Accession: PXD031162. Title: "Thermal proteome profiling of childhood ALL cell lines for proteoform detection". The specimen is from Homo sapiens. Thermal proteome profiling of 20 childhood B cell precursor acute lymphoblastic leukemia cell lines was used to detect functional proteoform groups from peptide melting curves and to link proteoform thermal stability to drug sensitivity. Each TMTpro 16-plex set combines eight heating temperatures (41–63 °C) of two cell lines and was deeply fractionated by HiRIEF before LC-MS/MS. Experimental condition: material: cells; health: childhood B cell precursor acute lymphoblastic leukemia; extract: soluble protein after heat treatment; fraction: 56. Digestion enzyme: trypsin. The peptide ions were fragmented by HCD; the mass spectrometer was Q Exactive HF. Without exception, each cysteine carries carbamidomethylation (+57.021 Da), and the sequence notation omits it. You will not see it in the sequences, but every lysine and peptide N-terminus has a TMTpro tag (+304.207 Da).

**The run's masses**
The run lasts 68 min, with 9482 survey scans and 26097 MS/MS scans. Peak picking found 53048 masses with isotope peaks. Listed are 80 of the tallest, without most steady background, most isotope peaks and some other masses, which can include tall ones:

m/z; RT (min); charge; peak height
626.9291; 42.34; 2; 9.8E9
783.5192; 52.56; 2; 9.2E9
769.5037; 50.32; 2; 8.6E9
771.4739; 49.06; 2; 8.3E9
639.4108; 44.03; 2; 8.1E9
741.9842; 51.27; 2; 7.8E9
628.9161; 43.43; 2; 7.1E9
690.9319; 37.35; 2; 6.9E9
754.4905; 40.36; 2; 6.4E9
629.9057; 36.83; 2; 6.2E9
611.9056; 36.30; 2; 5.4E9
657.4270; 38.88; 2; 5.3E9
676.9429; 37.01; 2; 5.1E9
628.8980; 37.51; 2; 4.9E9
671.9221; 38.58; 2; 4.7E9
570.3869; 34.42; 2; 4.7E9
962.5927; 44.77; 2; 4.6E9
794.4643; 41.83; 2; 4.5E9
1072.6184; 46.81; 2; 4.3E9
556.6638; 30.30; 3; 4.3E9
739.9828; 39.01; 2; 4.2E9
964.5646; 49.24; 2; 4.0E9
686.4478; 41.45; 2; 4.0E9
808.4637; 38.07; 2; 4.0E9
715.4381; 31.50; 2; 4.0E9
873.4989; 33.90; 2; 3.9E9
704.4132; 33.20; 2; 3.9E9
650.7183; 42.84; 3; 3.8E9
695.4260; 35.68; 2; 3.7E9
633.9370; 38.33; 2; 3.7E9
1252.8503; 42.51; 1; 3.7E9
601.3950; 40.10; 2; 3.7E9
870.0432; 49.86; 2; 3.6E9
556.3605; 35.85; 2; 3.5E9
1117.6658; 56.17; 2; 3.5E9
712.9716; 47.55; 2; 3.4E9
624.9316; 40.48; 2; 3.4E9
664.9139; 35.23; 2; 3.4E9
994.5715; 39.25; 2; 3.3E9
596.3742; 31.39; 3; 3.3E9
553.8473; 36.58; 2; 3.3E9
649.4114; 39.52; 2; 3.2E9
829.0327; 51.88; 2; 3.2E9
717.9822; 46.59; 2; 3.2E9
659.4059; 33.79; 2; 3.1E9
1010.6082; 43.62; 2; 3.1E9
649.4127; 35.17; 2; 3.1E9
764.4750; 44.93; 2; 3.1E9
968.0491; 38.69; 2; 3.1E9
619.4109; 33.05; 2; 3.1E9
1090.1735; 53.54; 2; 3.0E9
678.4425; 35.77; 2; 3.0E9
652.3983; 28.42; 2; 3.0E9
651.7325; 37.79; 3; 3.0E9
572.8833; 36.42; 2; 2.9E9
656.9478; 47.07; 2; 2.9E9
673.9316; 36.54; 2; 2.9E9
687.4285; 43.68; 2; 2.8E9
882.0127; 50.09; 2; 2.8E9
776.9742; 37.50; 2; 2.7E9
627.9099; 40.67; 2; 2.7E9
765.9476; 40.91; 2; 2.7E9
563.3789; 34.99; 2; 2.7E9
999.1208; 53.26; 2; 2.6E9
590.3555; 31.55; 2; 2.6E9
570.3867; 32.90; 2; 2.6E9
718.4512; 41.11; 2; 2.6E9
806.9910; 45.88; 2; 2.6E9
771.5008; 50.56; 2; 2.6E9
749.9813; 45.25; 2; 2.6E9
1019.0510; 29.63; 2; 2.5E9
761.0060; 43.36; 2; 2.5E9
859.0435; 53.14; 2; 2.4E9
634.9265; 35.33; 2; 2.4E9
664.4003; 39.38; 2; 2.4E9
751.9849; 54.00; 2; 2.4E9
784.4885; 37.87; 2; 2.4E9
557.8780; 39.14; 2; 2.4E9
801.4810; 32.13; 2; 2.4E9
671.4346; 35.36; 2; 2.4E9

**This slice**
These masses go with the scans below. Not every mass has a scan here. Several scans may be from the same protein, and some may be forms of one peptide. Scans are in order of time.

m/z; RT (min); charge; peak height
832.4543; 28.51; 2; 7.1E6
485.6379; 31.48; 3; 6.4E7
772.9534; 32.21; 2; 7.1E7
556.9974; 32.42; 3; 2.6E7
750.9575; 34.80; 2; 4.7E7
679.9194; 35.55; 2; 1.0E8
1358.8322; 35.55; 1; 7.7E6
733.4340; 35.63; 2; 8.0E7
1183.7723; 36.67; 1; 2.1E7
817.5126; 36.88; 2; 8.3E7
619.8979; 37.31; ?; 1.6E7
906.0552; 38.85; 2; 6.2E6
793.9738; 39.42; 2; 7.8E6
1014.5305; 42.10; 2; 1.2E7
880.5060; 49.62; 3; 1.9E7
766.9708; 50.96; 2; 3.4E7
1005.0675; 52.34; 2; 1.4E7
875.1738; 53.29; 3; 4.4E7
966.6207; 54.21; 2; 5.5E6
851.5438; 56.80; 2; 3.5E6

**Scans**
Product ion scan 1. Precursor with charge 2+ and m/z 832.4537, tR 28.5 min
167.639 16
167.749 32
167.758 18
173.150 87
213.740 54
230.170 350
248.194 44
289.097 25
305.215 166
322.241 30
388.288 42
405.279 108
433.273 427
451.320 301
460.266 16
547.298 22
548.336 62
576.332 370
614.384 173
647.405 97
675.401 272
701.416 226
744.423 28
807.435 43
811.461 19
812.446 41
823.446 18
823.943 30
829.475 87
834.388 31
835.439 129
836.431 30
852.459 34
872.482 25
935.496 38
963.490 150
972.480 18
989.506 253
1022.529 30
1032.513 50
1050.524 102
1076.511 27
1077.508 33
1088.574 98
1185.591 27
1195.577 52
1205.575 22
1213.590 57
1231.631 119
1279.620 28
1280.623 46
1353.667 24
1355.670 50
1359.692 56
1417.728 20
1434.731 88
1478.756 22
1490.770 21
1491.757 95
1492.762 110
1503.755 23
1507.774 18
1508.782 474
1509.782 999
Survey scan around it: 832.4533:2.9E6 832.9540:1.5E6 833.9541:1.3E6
Leading candidate: QE[+14.0157]VCQSYK, 90%
Protein: Annexin A6 (ANXA6, P08133)
Ions assigned:
int CQ 289.097
tag ion 305.215
a1 405.279
b1 433.273
y1 451.320
a2 548.336
b2 576.332
y2 614.384
a3 647.405
b3 675.401
y3 701.416
a4 807.435
y4-H2O 811.461
y4-NH3 812.446
precursor-H2O^2+ 823.446
precursor-NH3^2+ 823.943
y4 829.475
b4 835.439
a5 935.496
b5 963.490
y5-NH3 972.480
y5 989.506
a6 1022.529
b6-H2O 1032.513
b6 1050.524
y6 1088.574
a7 1185.591
b7-H2O 1195.577
b7 1213.590
y7 1231.631

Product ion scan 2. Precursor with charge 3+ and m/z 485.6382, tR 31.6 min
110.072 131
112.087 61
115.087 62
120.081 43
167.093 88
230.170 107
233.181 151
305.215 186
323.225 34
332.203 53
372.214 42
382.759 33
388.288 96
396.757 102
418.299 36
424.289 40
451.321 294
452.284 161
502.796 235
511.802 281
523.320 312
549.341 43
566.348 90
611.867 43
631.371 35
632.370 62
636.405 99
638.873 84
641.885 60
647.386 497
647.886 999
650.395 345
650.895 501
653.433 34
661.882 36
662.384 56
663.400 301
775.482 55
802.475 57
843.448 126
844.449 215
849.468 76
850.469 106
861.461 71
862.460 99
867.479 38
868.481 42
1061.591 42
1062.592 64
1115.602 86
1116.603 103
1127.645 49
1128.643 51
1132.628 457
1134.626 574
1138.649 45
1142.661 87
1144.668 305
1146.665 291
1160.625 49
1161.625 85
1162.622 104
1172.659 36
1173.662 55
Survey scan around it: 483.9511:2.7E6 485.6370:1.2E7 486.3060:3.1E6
Leading candidate: FAIRPDK, 85%
Protein: NADH-cytochrome b5 reductase 3 (CYB5R3, P00387)
Ions assigned:
imm. R-NH3 112.087
imm. F 120.081
tag ion 305.215
y3^2+ 332.203
b4^2+ 396.757
a1 424.289
y1 451.321
b1 452.284
b6^2+ 502.796
b2 523.320
y2 566.348
b3 636.405
y3 663.400
b4-NH3 775.482
y4-NH3 802.475

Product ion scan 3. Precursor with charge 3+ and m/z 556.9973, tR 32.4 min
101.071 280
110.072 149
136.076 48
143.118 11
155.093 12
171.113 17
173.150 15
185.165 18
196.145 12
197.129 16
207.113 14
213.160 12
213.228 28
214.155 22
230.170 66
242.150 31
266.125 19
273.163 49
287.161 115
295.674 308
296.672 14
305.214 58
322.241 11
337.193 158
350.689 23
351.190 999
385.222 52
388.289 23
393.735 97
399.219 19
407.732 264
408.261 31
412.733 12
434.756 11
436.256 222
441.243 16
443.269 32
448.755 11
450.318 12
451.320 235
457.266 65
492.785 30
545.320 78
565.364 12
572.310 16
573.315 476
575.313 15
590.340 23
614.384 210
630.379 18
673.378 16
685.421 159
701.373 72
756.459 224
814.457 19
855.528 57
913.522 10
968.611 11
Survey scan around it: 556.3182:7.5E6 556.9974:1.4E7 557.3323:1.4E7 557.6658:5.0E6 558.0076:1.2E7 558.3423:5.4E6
Leading candidate: MHQLVAAYK, 99%
Protein: Annexin A6 (ANXA6, P08133)
Ions assigned:
imm. Q 101.071
imm. H 110.072
imm. Y 136.076
int VA-CO 143.118
int VA 171.113
int LV-CO 185.165
int LV 213.160
int QL-CO 214.155
int QL 242.150
int HQ 266.125
b2^2+ 287.161
tag ion 305.214
b3^2+ 351.190
b4-NH3^2+ 399.219
b4^2+ 407.732
a1 408.261
b1 436.256
b5-NH3^2+ 448.755
y1 451.320
b5^2+ 457.266
b6^2+ 492.785
a2 545.320
b2 573.315
y2 614.384
a3 673.378
y3 685.421
b3 701.373
y4 756.459
b4 814.457
y5 855.528
b5 913.522
y6 968.611

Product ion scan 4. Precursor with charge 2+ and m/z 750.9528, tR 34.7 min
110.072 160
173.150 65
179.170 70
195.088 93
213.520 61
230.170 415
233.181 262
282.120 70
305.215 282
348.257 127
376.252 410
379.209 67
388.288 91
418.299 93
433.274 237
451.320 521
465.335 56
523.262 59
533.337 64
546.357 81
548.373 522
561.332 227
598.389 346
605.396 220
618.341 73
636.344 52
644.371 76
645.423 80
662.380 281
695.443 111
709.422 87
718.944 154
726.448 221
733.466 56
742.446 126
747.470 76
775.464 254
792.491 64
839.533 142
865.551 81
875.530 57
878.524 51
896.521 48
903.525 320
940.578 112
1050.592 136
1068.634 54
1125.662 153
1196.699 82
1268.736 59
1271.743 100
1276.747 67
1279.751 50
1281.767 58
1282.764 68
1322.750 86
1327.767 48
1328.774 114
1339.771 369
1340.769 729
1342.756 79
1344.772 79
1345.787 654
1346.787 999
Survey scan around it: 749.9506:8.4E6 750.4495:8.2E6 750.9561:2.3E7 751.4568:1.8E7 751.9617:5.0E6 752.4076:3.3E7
Leading candidate: AGQTLQFK, 90%
Protein: NHL repeat-containing protein 2 (NHLRC2, Q8NBF2)
Ions assigned:
tag ion 305.215
a1 348.257
b1 376.252
b2 433.274
y1 451.320
a3 533.337
b3 561.332
y2 598.389
b4-H2O 644.371
b4 662.380
y3-NH3 709.422
y3 726.448
precursor-NH3^2+ 742.446
a5 747.470
b5 775.464
y4 839.533
a6 875.530
b6 903.525
y5 940.578
b7 1050.592
y6 1068.634
y7 1125.662

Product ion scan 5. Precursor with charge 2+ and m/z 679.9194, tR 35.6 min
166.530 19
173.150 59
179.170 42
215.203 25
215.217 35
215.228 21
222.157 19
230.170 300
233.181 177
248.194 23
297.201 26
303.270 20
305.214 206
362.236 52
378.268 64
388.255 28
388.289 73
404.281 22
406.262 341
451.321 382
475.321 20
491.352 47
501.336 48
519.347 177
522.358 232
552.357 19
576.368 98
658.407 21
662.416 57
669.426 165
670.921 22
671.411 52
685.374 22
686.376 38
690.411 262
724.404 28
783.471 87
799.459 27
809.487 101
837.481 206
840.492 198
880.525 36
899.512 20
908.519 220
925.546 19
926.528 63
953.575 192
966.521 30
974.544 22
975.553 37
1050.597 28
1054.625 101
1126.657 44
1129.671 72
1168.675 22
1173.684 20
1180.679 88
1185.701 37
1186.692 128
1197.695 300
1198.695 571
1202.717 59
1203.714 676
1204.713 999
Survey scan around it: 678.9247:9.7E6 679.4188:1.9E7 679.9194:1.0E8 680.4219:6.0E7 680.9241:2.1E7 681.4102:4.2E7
Leading candidate: TLGNFAK, 99%
Protein: Small ribosomal subunit protein uS5 (RPS2, P15880)
Ions assigned:
tag ion 305.214
a1 378.268
b1 406.262
y1 451.321
a2 491.352
b2-H2O 501.336
b2 519.347
y2 522.358
b3 576.368
a4 662.416
y3 669.426
precursor-NH3^2+ 671.411
b4 690.411
y4 783.471
a5 809.487
b5 837.481
y5 840.492
a6 880.525
b6 908.519
y6 953.575

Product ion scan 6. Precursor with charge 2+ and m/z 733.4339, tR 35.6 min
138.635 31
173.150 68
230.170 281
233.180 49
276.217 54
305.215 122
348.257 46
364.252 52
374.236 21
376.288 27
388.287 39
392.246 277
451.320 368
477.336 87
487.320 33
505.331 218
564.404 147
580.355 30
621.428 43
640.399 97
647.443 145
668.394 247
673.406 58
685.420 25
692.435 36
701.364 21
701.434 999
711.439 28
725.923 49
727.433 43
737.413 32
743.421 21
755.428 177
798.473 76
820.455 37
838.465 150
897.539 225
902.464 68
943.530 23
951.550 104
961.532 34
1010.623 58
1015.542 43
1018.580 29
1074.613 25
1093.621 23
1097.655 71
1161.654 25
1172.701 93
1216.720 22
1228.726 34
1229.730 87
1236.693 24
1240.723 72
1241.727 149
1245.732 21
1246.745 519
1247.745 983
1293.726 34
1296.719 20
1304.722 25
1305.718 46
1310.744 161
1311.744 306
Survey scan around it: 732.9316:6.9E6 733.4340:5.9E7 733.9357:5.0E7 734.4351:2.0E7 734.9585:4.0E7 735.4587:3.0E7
Leading candidate: SLYSM[+15.9949]IK, 99%
Protein: Annexin A6 (ANXA6, P08133) (or a close relative)
Ions assigned:
tag ion 305.215
a1 364.252
b1 392.246
y1 451.320
a2 477.336
b2-H2O 487.320
b2 505.331
y2 564.404
a3 640.399
y3-CH4SO 647.443
b3 668.394
precursor-CH4SO^2+ 701.434
y3 711.439
a4 727.433
b4-H2O 737.413
b4 755.428
y4 798.473
b5-CH4SO 838.465
y5-CH4SO 897.539
b5 902.464
y5-H2O 943.530
b6-CH4SO 951.550
y5 961.532
y6-CH4SO 1010.623
b6 1015.542
y6 1074.613

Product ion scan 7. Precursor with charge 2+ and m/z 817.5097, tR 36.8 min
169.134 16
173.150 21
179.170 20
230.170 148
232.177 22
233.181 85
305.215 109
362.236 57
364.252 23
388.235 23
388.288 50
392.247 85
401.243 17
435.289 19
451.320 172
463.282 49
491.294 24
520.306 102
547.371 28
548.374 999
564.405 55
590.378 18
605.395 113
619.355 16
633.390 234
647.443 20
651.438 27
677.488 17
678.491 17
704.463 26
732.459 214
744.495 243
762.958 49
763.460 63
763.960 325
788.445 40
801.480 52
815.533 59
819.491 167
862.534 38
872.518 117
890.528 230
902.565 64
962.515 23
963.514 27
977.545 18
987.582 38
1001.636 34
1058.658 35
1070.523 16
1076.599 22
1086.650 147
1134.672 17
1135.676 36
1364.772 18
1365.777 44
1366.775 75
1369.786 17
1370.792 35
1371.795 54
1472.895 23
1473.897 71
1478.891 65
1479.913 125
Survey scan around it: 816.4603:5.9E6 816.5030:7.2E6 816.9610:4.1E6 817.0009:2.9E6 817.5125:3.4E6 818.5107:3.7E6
Leading candidate: GTGIVSAPVPK, 99%
Protein: Small ribosomal subunit protein uS5 (RPS2, P15880)
Ions assigned:
tag ion 305.215
b1 362.236
a2 435.289
y1 451.320
b2 463.282
b3 520.306
y2 548.374
a4 605.395
b4 633.390
y3 647.443
a5 704.463
b5 732.459
y4 744.495
b6-H2O 801.480
y5 815.533
b6 819.491
a7 862.534
b7-H2O 872.518
b7 890.528
y6 902.565
b8 987.582
y7 1001.636
a9 1058.658
b9 1086.650

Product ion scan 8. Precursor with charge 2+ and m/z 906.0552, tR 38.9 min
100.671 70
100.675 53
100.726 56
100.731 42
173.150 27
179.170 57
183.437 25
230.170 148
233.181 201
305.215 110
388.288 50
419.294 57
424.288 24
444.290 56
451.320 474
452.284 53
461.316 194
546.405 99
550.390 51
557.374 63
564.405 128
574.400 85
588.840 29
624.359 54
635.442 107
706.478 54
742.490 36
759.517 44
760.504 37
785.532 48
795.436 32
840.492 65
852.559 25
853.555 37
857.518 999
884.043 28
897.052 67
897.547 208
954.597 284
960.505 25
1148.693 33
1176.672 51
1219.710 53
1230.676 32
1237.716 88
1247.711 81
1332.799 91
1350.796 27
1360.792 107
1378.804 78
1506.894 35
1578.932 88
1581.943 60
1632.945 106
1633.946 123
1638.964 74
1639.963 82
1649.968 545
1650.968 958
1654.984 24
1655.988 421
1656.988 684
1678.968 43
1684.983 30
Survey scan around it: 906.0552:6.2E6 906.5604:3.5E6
Leading candidate: RIPADTFAALK, 99%
Protein: Ras GTPase-activating-like protein IQGAP1 (IQGAP1, P46940)
Ions assigned:
tag ion 305.215
y1 451.320
b1 461.316
a2 546.405
b2-NH3 557.374
y2 564.405
b2 574.400
b8^2+ 588.840
b9^2+ 624.359
y3 635.442
y4 706.478
b4 742.490
b5-NH3 840.492
y5 853.555
b5 857.518
precursor-H2O^2+ 897.052
precursor-NH3^2+ 897.547
y6 954.597
b8 1176.672
y9-H2O 1219.710
b9-NH3 1230.676
y9 1237.716
b9 1247.711
y10-H2O 1332.799
y10 1350.796
b10 1360.792

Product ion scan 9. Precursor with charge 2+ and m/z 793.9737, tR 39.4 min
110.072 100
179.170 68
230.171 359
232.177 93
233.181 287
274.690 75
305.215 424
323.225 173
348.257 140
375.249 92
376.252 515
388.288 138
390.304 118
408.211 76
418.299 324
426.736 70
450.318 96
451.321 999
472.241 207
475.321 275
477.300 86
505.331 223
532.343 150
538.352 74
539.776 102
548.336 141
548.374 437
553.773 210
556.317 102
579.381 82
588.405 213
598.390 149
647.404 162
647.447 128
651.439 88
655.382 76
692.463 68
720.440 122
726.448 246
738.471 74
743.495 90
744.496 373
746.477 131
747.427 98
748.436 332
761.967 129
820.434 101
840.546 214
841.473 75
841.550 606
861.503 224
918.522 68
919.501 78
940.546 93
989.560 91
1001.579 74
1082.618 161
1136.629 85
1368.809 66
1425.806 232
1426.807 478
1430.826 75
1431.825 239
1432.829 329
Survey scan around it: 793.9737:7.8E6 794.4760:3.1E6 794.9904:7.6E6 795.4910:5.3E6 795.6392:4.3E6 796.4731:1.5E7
Leading candidate: ATAVVDGAFK, 99%
Protein: Peroxiredoxin-2 (PRDX2, P32119)
Ions assigned:
tag ion 305.215
a1 348.257
b1 376.252
y1 451.321
b2 477.300
b3 548.336
y2 598.390
b4 647.404
y4 726.448
b5 746.477
y5 841.473
b6 861.503
b7 918.522
y6 940.546
b8 989.560
b9 1136.629

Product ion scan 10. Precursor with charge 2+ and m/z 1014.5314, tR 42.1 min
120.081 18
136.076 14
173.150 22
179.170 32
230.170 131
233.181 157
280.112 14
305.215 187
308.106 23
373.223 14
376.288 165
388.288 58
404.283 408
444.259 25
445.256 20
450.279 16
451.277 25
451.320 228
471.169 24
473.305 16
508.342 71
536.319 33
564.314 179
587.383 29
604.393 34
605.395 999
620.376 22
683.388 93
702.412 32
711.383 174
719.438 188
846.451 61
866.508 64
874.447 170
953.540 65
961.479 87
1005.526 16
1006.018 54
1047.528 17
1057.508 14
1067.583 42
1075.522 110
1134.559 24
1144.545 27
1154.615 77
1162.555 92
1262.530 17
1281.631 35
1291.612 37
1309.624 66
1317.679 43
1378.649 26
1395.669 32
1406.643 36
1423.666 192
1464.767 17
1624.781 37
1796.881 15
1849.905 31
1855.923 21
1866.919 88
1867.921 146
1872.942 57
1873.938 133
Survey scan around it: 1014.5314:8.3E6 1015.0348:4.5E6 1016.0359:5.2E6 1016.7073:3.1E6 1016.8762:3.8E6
Leading candidate: VCFYSNSFNPGK, 99%
Protein: Protein-tyrosine kinase 2-beta (PTK2B, Q14289)
Ions assigned:
imm. F 120.081
imm. Y 136.076
int CF-CO 280.112
tag ion 305.215
int CF 308.106
a1 376.288
b1 404.283
y1 451.320
int CFY 471.169
y2 508.342
a2 536.319
b2 564.314
y3-H2O 587.383
y3 605.395
a3 683.388
y4-NH3 702.412
b3 711.383
y4 719.438
a4 846.451
y5 866.508
b4 874.447
y6 953.540
b5 961.479
precursor-H2O^2+ 1005.526
precursor-NH3^2+ 1006.018
a6 1047.528
b6-H2O 1057.508
y7 1067.583
b6 1075.522
a7 1134.559
b7-H2O 1144.545
y8 1154.615
b7 1162.555
a8 1281.631
b8-H2O 1291.612
b8 1309.624
y9 1317.679
a9 1395.669
b9-NH3 1406.643
b9 1423.666
y11 1624.781

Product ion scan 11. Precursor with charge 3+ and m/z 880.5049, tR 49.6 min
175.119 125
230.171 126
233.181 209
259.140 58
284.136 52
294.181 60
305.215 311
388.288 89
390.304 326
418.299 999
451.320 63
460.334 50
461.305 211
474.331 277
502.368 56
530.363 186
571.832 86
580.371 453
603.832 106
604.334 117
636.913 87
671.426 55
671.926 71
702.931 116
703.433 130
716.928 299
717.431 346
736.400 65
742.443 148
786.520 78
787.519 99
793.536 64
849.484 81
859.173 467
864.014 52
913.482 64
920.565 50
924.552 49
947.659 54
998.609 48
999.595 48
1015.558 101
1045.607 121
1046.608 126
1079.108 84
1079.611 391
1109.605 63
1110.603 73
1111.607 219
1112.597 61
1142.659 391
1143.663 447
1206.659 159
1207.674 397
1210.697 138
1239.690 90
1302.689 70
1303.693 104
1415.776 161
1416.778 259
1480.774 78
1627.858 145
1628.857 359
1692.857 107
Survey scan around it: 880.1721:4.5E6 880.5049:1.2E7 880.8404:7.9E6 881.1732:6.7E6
Leading candidate: LPKPDLCPPVLYTLM[+15.9949]TR as its M+1 isotope, 99%
Protein: Protein-tyrosine kinase 2-beta (PTK2B, Q14289)
Ions assigned:
y1 175.119
y2-NH3 259.140
int PPV 294.181
tag ion 305.215
a1 390.304
b1 418.299
b3^2+ 474.331
y10-CH4SO^2+ 571.832
b5^2+ 580.371
y10^2+ 603.832
y10^2+ isotope 604.334
b6^2+ 636.913
b7^2+ 716.928
b7^2+ isotope 717.431
y6-CH4SO 736.400
int PKPD 742.443
y7-CH4SO 849.484
y7 913.482
b3 947.659
int PKPDLC 1015.558
y9-CH4SO 1045.607
y9-CH4SO isotope 1046.608
y9 1109.605
y9 isotope 1110.603
y10-CH4SO 1142.659
y10-CH4SO isotope 1143.663
y10 1206.659
y11-CH4SO 1302.689
y11-CH4SO isotope 1303.693
y12-CH4SO 1415.776
y12-CH4SO isotope 1416.778
y14-CH4SO 1627.858
y14-CH4SO isotope 1628.857

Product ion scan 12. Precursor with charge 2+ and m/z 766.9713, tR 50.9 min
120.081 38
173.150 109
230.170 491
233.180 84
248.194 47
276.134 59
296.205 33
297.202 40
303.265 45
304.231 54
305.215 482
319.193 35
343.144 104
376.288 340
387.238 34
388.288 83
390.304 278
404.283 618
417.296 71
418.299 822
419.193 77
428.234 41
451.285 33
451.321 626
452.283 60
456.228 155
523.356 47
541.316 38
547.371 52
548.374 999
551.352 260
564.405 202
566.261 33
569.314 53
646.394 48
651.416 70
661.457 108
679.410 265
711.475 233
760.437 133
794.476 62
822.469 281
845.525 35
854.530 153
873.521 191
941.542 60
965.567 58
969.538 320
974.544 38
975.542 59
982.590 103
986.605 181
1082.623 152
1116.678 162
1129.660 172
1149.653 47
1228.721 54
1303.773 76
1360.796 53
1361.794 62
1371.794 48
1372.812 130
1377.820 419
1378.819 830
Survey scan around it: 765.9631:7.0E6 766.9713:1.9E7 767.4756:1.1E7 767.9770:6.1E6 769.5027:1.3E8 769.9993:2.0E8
Leading candidate: VFQE[+14.0157]FIK, 90%
Protein: Annexin A6 (ANXA6, P08133)
Ions assigned:
imm. F 120.081
tag ion 305.215
a1 376.288
b1 404.283
int FQE[+14.0157] 419.193
y1 451.321
a2 523.356
b2 551.352
y2 564.405
int FQE[+14.0157]F 566.261
a3 651.416
b3 679.410
y3 711.475
a4 794.476
b4 822.469
y4 854.530
a5 941.542
y5-NH3 965.567
b5 969.538
y5 982.590
b6 1082.623
y6 1129.660

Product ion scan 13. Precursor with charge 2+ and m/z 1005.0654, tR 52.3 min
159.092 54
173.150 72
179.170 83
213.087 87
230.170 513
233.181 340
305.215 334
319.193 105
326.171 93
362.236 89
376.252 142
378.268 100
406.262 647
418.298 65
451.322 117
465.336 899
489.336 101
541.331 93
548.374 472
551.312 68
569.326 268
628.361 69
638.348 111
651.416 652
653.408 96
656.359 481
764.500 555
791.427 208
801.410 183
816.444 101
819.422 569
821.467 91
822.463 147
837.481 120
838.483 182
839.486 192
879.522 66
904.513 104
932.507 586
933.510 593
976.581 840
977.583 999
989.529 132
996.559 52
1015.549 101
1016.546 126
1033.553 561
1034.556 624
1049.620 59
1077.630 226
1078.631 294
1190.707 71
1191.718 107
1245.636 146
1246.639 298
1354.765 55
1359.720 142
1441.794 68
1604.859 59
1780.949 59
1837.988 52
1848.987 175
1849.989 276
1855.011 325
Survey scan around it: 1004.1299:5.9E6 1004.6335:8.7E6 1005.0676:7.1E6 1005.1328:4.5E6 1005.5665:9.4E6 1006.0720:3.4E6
Leading candidate: no peptide assigned

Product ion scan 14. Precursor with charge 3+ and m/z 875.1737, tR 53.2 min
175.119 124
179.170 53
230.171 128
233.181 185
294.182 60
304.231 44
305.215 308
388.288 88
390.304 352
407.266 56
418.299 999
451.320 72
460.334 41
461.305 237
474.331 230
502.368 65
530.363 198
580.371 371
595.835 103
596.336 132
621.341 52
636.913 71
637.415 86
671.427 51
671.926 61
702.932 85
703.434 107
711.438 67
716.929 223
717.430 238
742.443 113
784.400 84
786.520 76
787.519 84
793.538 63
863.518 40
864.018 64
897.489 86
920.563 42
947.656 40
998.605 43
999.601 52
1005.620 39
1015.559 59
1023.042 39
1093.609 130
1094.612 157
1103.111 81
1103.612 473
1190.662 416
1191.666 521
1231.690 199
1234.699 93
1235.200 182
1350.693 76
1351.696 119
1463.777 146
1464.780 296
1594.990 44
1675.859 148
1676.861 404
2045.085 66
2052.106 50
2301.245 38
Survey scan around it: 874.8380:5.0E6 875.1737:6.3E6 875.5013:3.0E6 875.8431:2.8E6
Leading candidate: LPKPDLCPPVLYTLMTR as its M+1 isotope, 99%
Protein: Protein-tyrosine kinase 2-beta (PTK2B, Q14289)
Ions assigned:
y1 175.119
int PPV 294.182
tag ion 305.215
a1 390.304
int PPVL 407.266
b1 418.299
b3^2+ 474.331
int PK-CO 502.368
int PK 530.363
b5^2+ 580.371
y10^2+ 595.835
y10^2+ isotope 596.336
y5 621.341
b6^2+ 636.913
b6^2+ isotope 637.415
b7^2+ 716.929
b7^2+ isotope 717.430
int PKPD 742.443
y6 784.400
b10^2+ 863.518
b10^2+ isotope 864.018
y7 897.489
b3 947.656
int PKPDLC 1015.559
y9 1093.609
y9 isotope 1094.612
y16^2+ 1103.111
y16^2+ isotope 1103.612
y10 1190.662
y10 isotope 1191.666
y11 1350.693
y11 isotope 1351.696
y12 1463.777
y12 isotope 1464.780
y14 1675.859
y14 isotope 1676.861

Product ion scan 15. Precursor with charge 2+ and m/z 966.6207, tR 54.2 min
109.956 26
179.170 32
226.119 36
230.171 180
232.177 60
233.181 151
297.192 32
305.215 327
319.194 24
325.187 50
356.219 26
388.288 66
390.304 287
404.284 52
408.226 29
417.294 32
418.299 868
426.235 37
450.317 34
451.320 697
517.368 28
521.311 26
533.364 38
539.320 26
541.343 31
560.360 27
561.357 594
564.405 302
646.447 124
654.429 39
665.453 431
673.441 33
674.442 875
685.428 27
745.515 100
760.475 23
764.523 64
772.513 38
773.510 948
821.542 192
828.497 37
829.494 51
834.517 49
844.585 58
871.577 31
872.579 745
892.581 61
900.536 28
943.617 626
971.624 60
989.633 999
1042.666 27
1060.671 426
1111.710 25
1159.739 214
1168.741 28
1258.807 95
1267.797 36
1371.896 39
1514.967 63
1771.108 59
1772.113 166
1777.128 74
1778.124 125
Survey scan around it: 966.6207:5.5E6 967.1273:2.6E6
Leading candidate: IE[+14.0157]LVVAPAGVTLK, 90%
Protein: Inosine-5'-monophosphate dehydrogenase 1 (IMPDH1, P20839)
Ions assigned:
int PAG 226.119
tag ion 305.215
int PAGV 325.187
int E[+14.0157]LV 356.219
a1 390.304
b1 418.299
int PAGVT 426.235
y1 451.320
a2 533.364
int PAGVTL 539.320
b2 561.357
y2 564.405
a3 646.447
y3 665.453
b3 674.442
a4 745.515
y4 764.523
b4 773.510
y5 821.542
a5 844.585
b5 872.579
y6 892.581
b6 943.617
y7-H2O 971.624
y7 989.633
y8-H2O 1042.666
y8 1060.671
b8 1111.710
y9 1159.739
y10 1258.807
b10 1267.797
y11 1371.896

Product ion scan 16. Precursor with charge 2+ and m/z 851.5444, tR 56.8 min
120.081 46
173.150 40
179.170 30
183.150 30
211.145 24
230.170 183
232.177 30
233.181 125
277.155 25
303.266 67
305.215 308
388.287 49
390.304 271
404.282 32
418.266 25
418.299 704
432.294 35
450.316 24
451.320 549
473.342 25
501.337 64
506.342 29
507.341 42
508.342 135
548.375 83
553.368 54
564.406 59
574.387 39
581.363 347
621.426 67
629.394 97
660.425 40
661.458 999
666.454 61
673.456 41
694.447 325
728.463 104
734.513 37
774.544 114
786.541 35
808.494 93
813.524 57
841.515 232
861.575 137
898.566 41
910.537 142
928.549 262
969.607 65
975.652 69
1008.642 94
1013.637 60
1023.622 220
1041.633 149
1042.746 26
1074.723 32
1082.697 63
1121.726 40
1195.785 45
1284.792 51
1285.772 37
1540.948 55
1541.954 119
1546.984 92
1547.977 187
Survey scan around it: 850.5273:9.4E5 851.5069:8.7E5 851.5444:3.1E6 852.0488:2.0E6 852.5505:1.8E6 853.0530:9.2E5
Leading candidate: IYLFSLPIK, 99%
Protein: Small ribosomal subunit protein uS5 (RPS2, P15880)
Ions assigned:
imm. F 120.081
int LP-CO 183.150
int LP 211.145
int YL 277.155
tag ion 305.215
a1 390.304
b1 418.299
y1 451.320
a2 553.368
y2 564.406
b2 581.363
y3 661.458
a3 666.454
b3 694.447
y4 774.544
a4 813.524
b4 841.515
y5 861.575
b5-H2O 910.537
b5 928.549
y6 1008.642
a6 1013.637
b6-H2O 1023.622
b6 1041.633
y7 1121.726
y8 1284.792

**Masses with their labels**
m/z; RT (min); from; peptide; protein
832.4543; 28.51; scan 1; QE[+14.0157]VCQSYK; ANXA6
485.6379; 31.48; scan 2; FAIRPDK; CYB5R3
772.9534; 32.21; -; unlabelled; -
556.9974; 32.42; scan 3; MHQLVAAYK; ANXA6
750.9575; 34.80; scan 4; AGQTLQFK; NHLRC2
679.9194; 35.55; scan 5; TLGNFAK; RPS2
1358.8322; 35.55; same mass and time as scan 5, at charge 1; TLGNFAK; RPS2
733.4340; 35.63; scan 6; SLYSM[+15.9949]IK; ANXA6 (or a close relative)
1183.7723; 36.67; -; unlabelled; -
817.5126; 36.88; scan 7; GTGIVSAPVPK; RPS2
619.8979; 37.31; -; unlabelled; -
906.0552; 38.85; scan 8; RIPADTFAALK; IQGAP1
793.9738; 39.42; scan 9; ATAVVDGAFK; PRDX2
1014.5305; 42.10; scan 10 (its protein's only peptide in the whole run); VCFYSNSFNPGK; PTK2B (rests on one peptide)
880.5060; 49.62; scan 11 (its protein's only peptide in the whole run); LPKPDLCPPVLYTLM[+15.9949]TR as its M+1 isotope; PTK2B (rests on one peptide)
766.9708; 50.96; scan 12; VFQE[+14.0157]FIK; ANXA6
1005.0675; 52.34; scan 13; unlabelled; -
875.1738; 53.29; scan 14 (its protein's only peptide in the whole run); LPKPDLCPPVLYTLMTR as its M+1 isotope; PTK2B (rests on one peptide)
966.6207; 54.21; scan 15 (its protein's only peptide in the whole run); IE[+14.0157]LVVAPAGVTLK; IMPDH1 (rests on one peptide)
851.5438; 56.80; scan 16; IYLFSLPIK; RPS2

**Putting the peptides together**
- Scans 1, 3, 6 and 12: 4 peptides of Annexin A6 (ANXA6, P08133). These scans cover residues 56-63, 127-135, 300-306 and 562-568 of its 673 residues. 1 of the peptides could also come from a close relative.
- Scans 5, 7 and 16: 3 peptides of Small ribosomal subunit protein uS5 (RPS2, P15880). These scans cover residues 81-89, 201-211 and 232-238 of its 293 residues.
- Scans 10, 11 and 14: 2 peptides of Protein-tyrosine kinase 2-beta (PTK2B, Q14289). These scans cover residues 43-54 and 644-660 of its 1009 residues.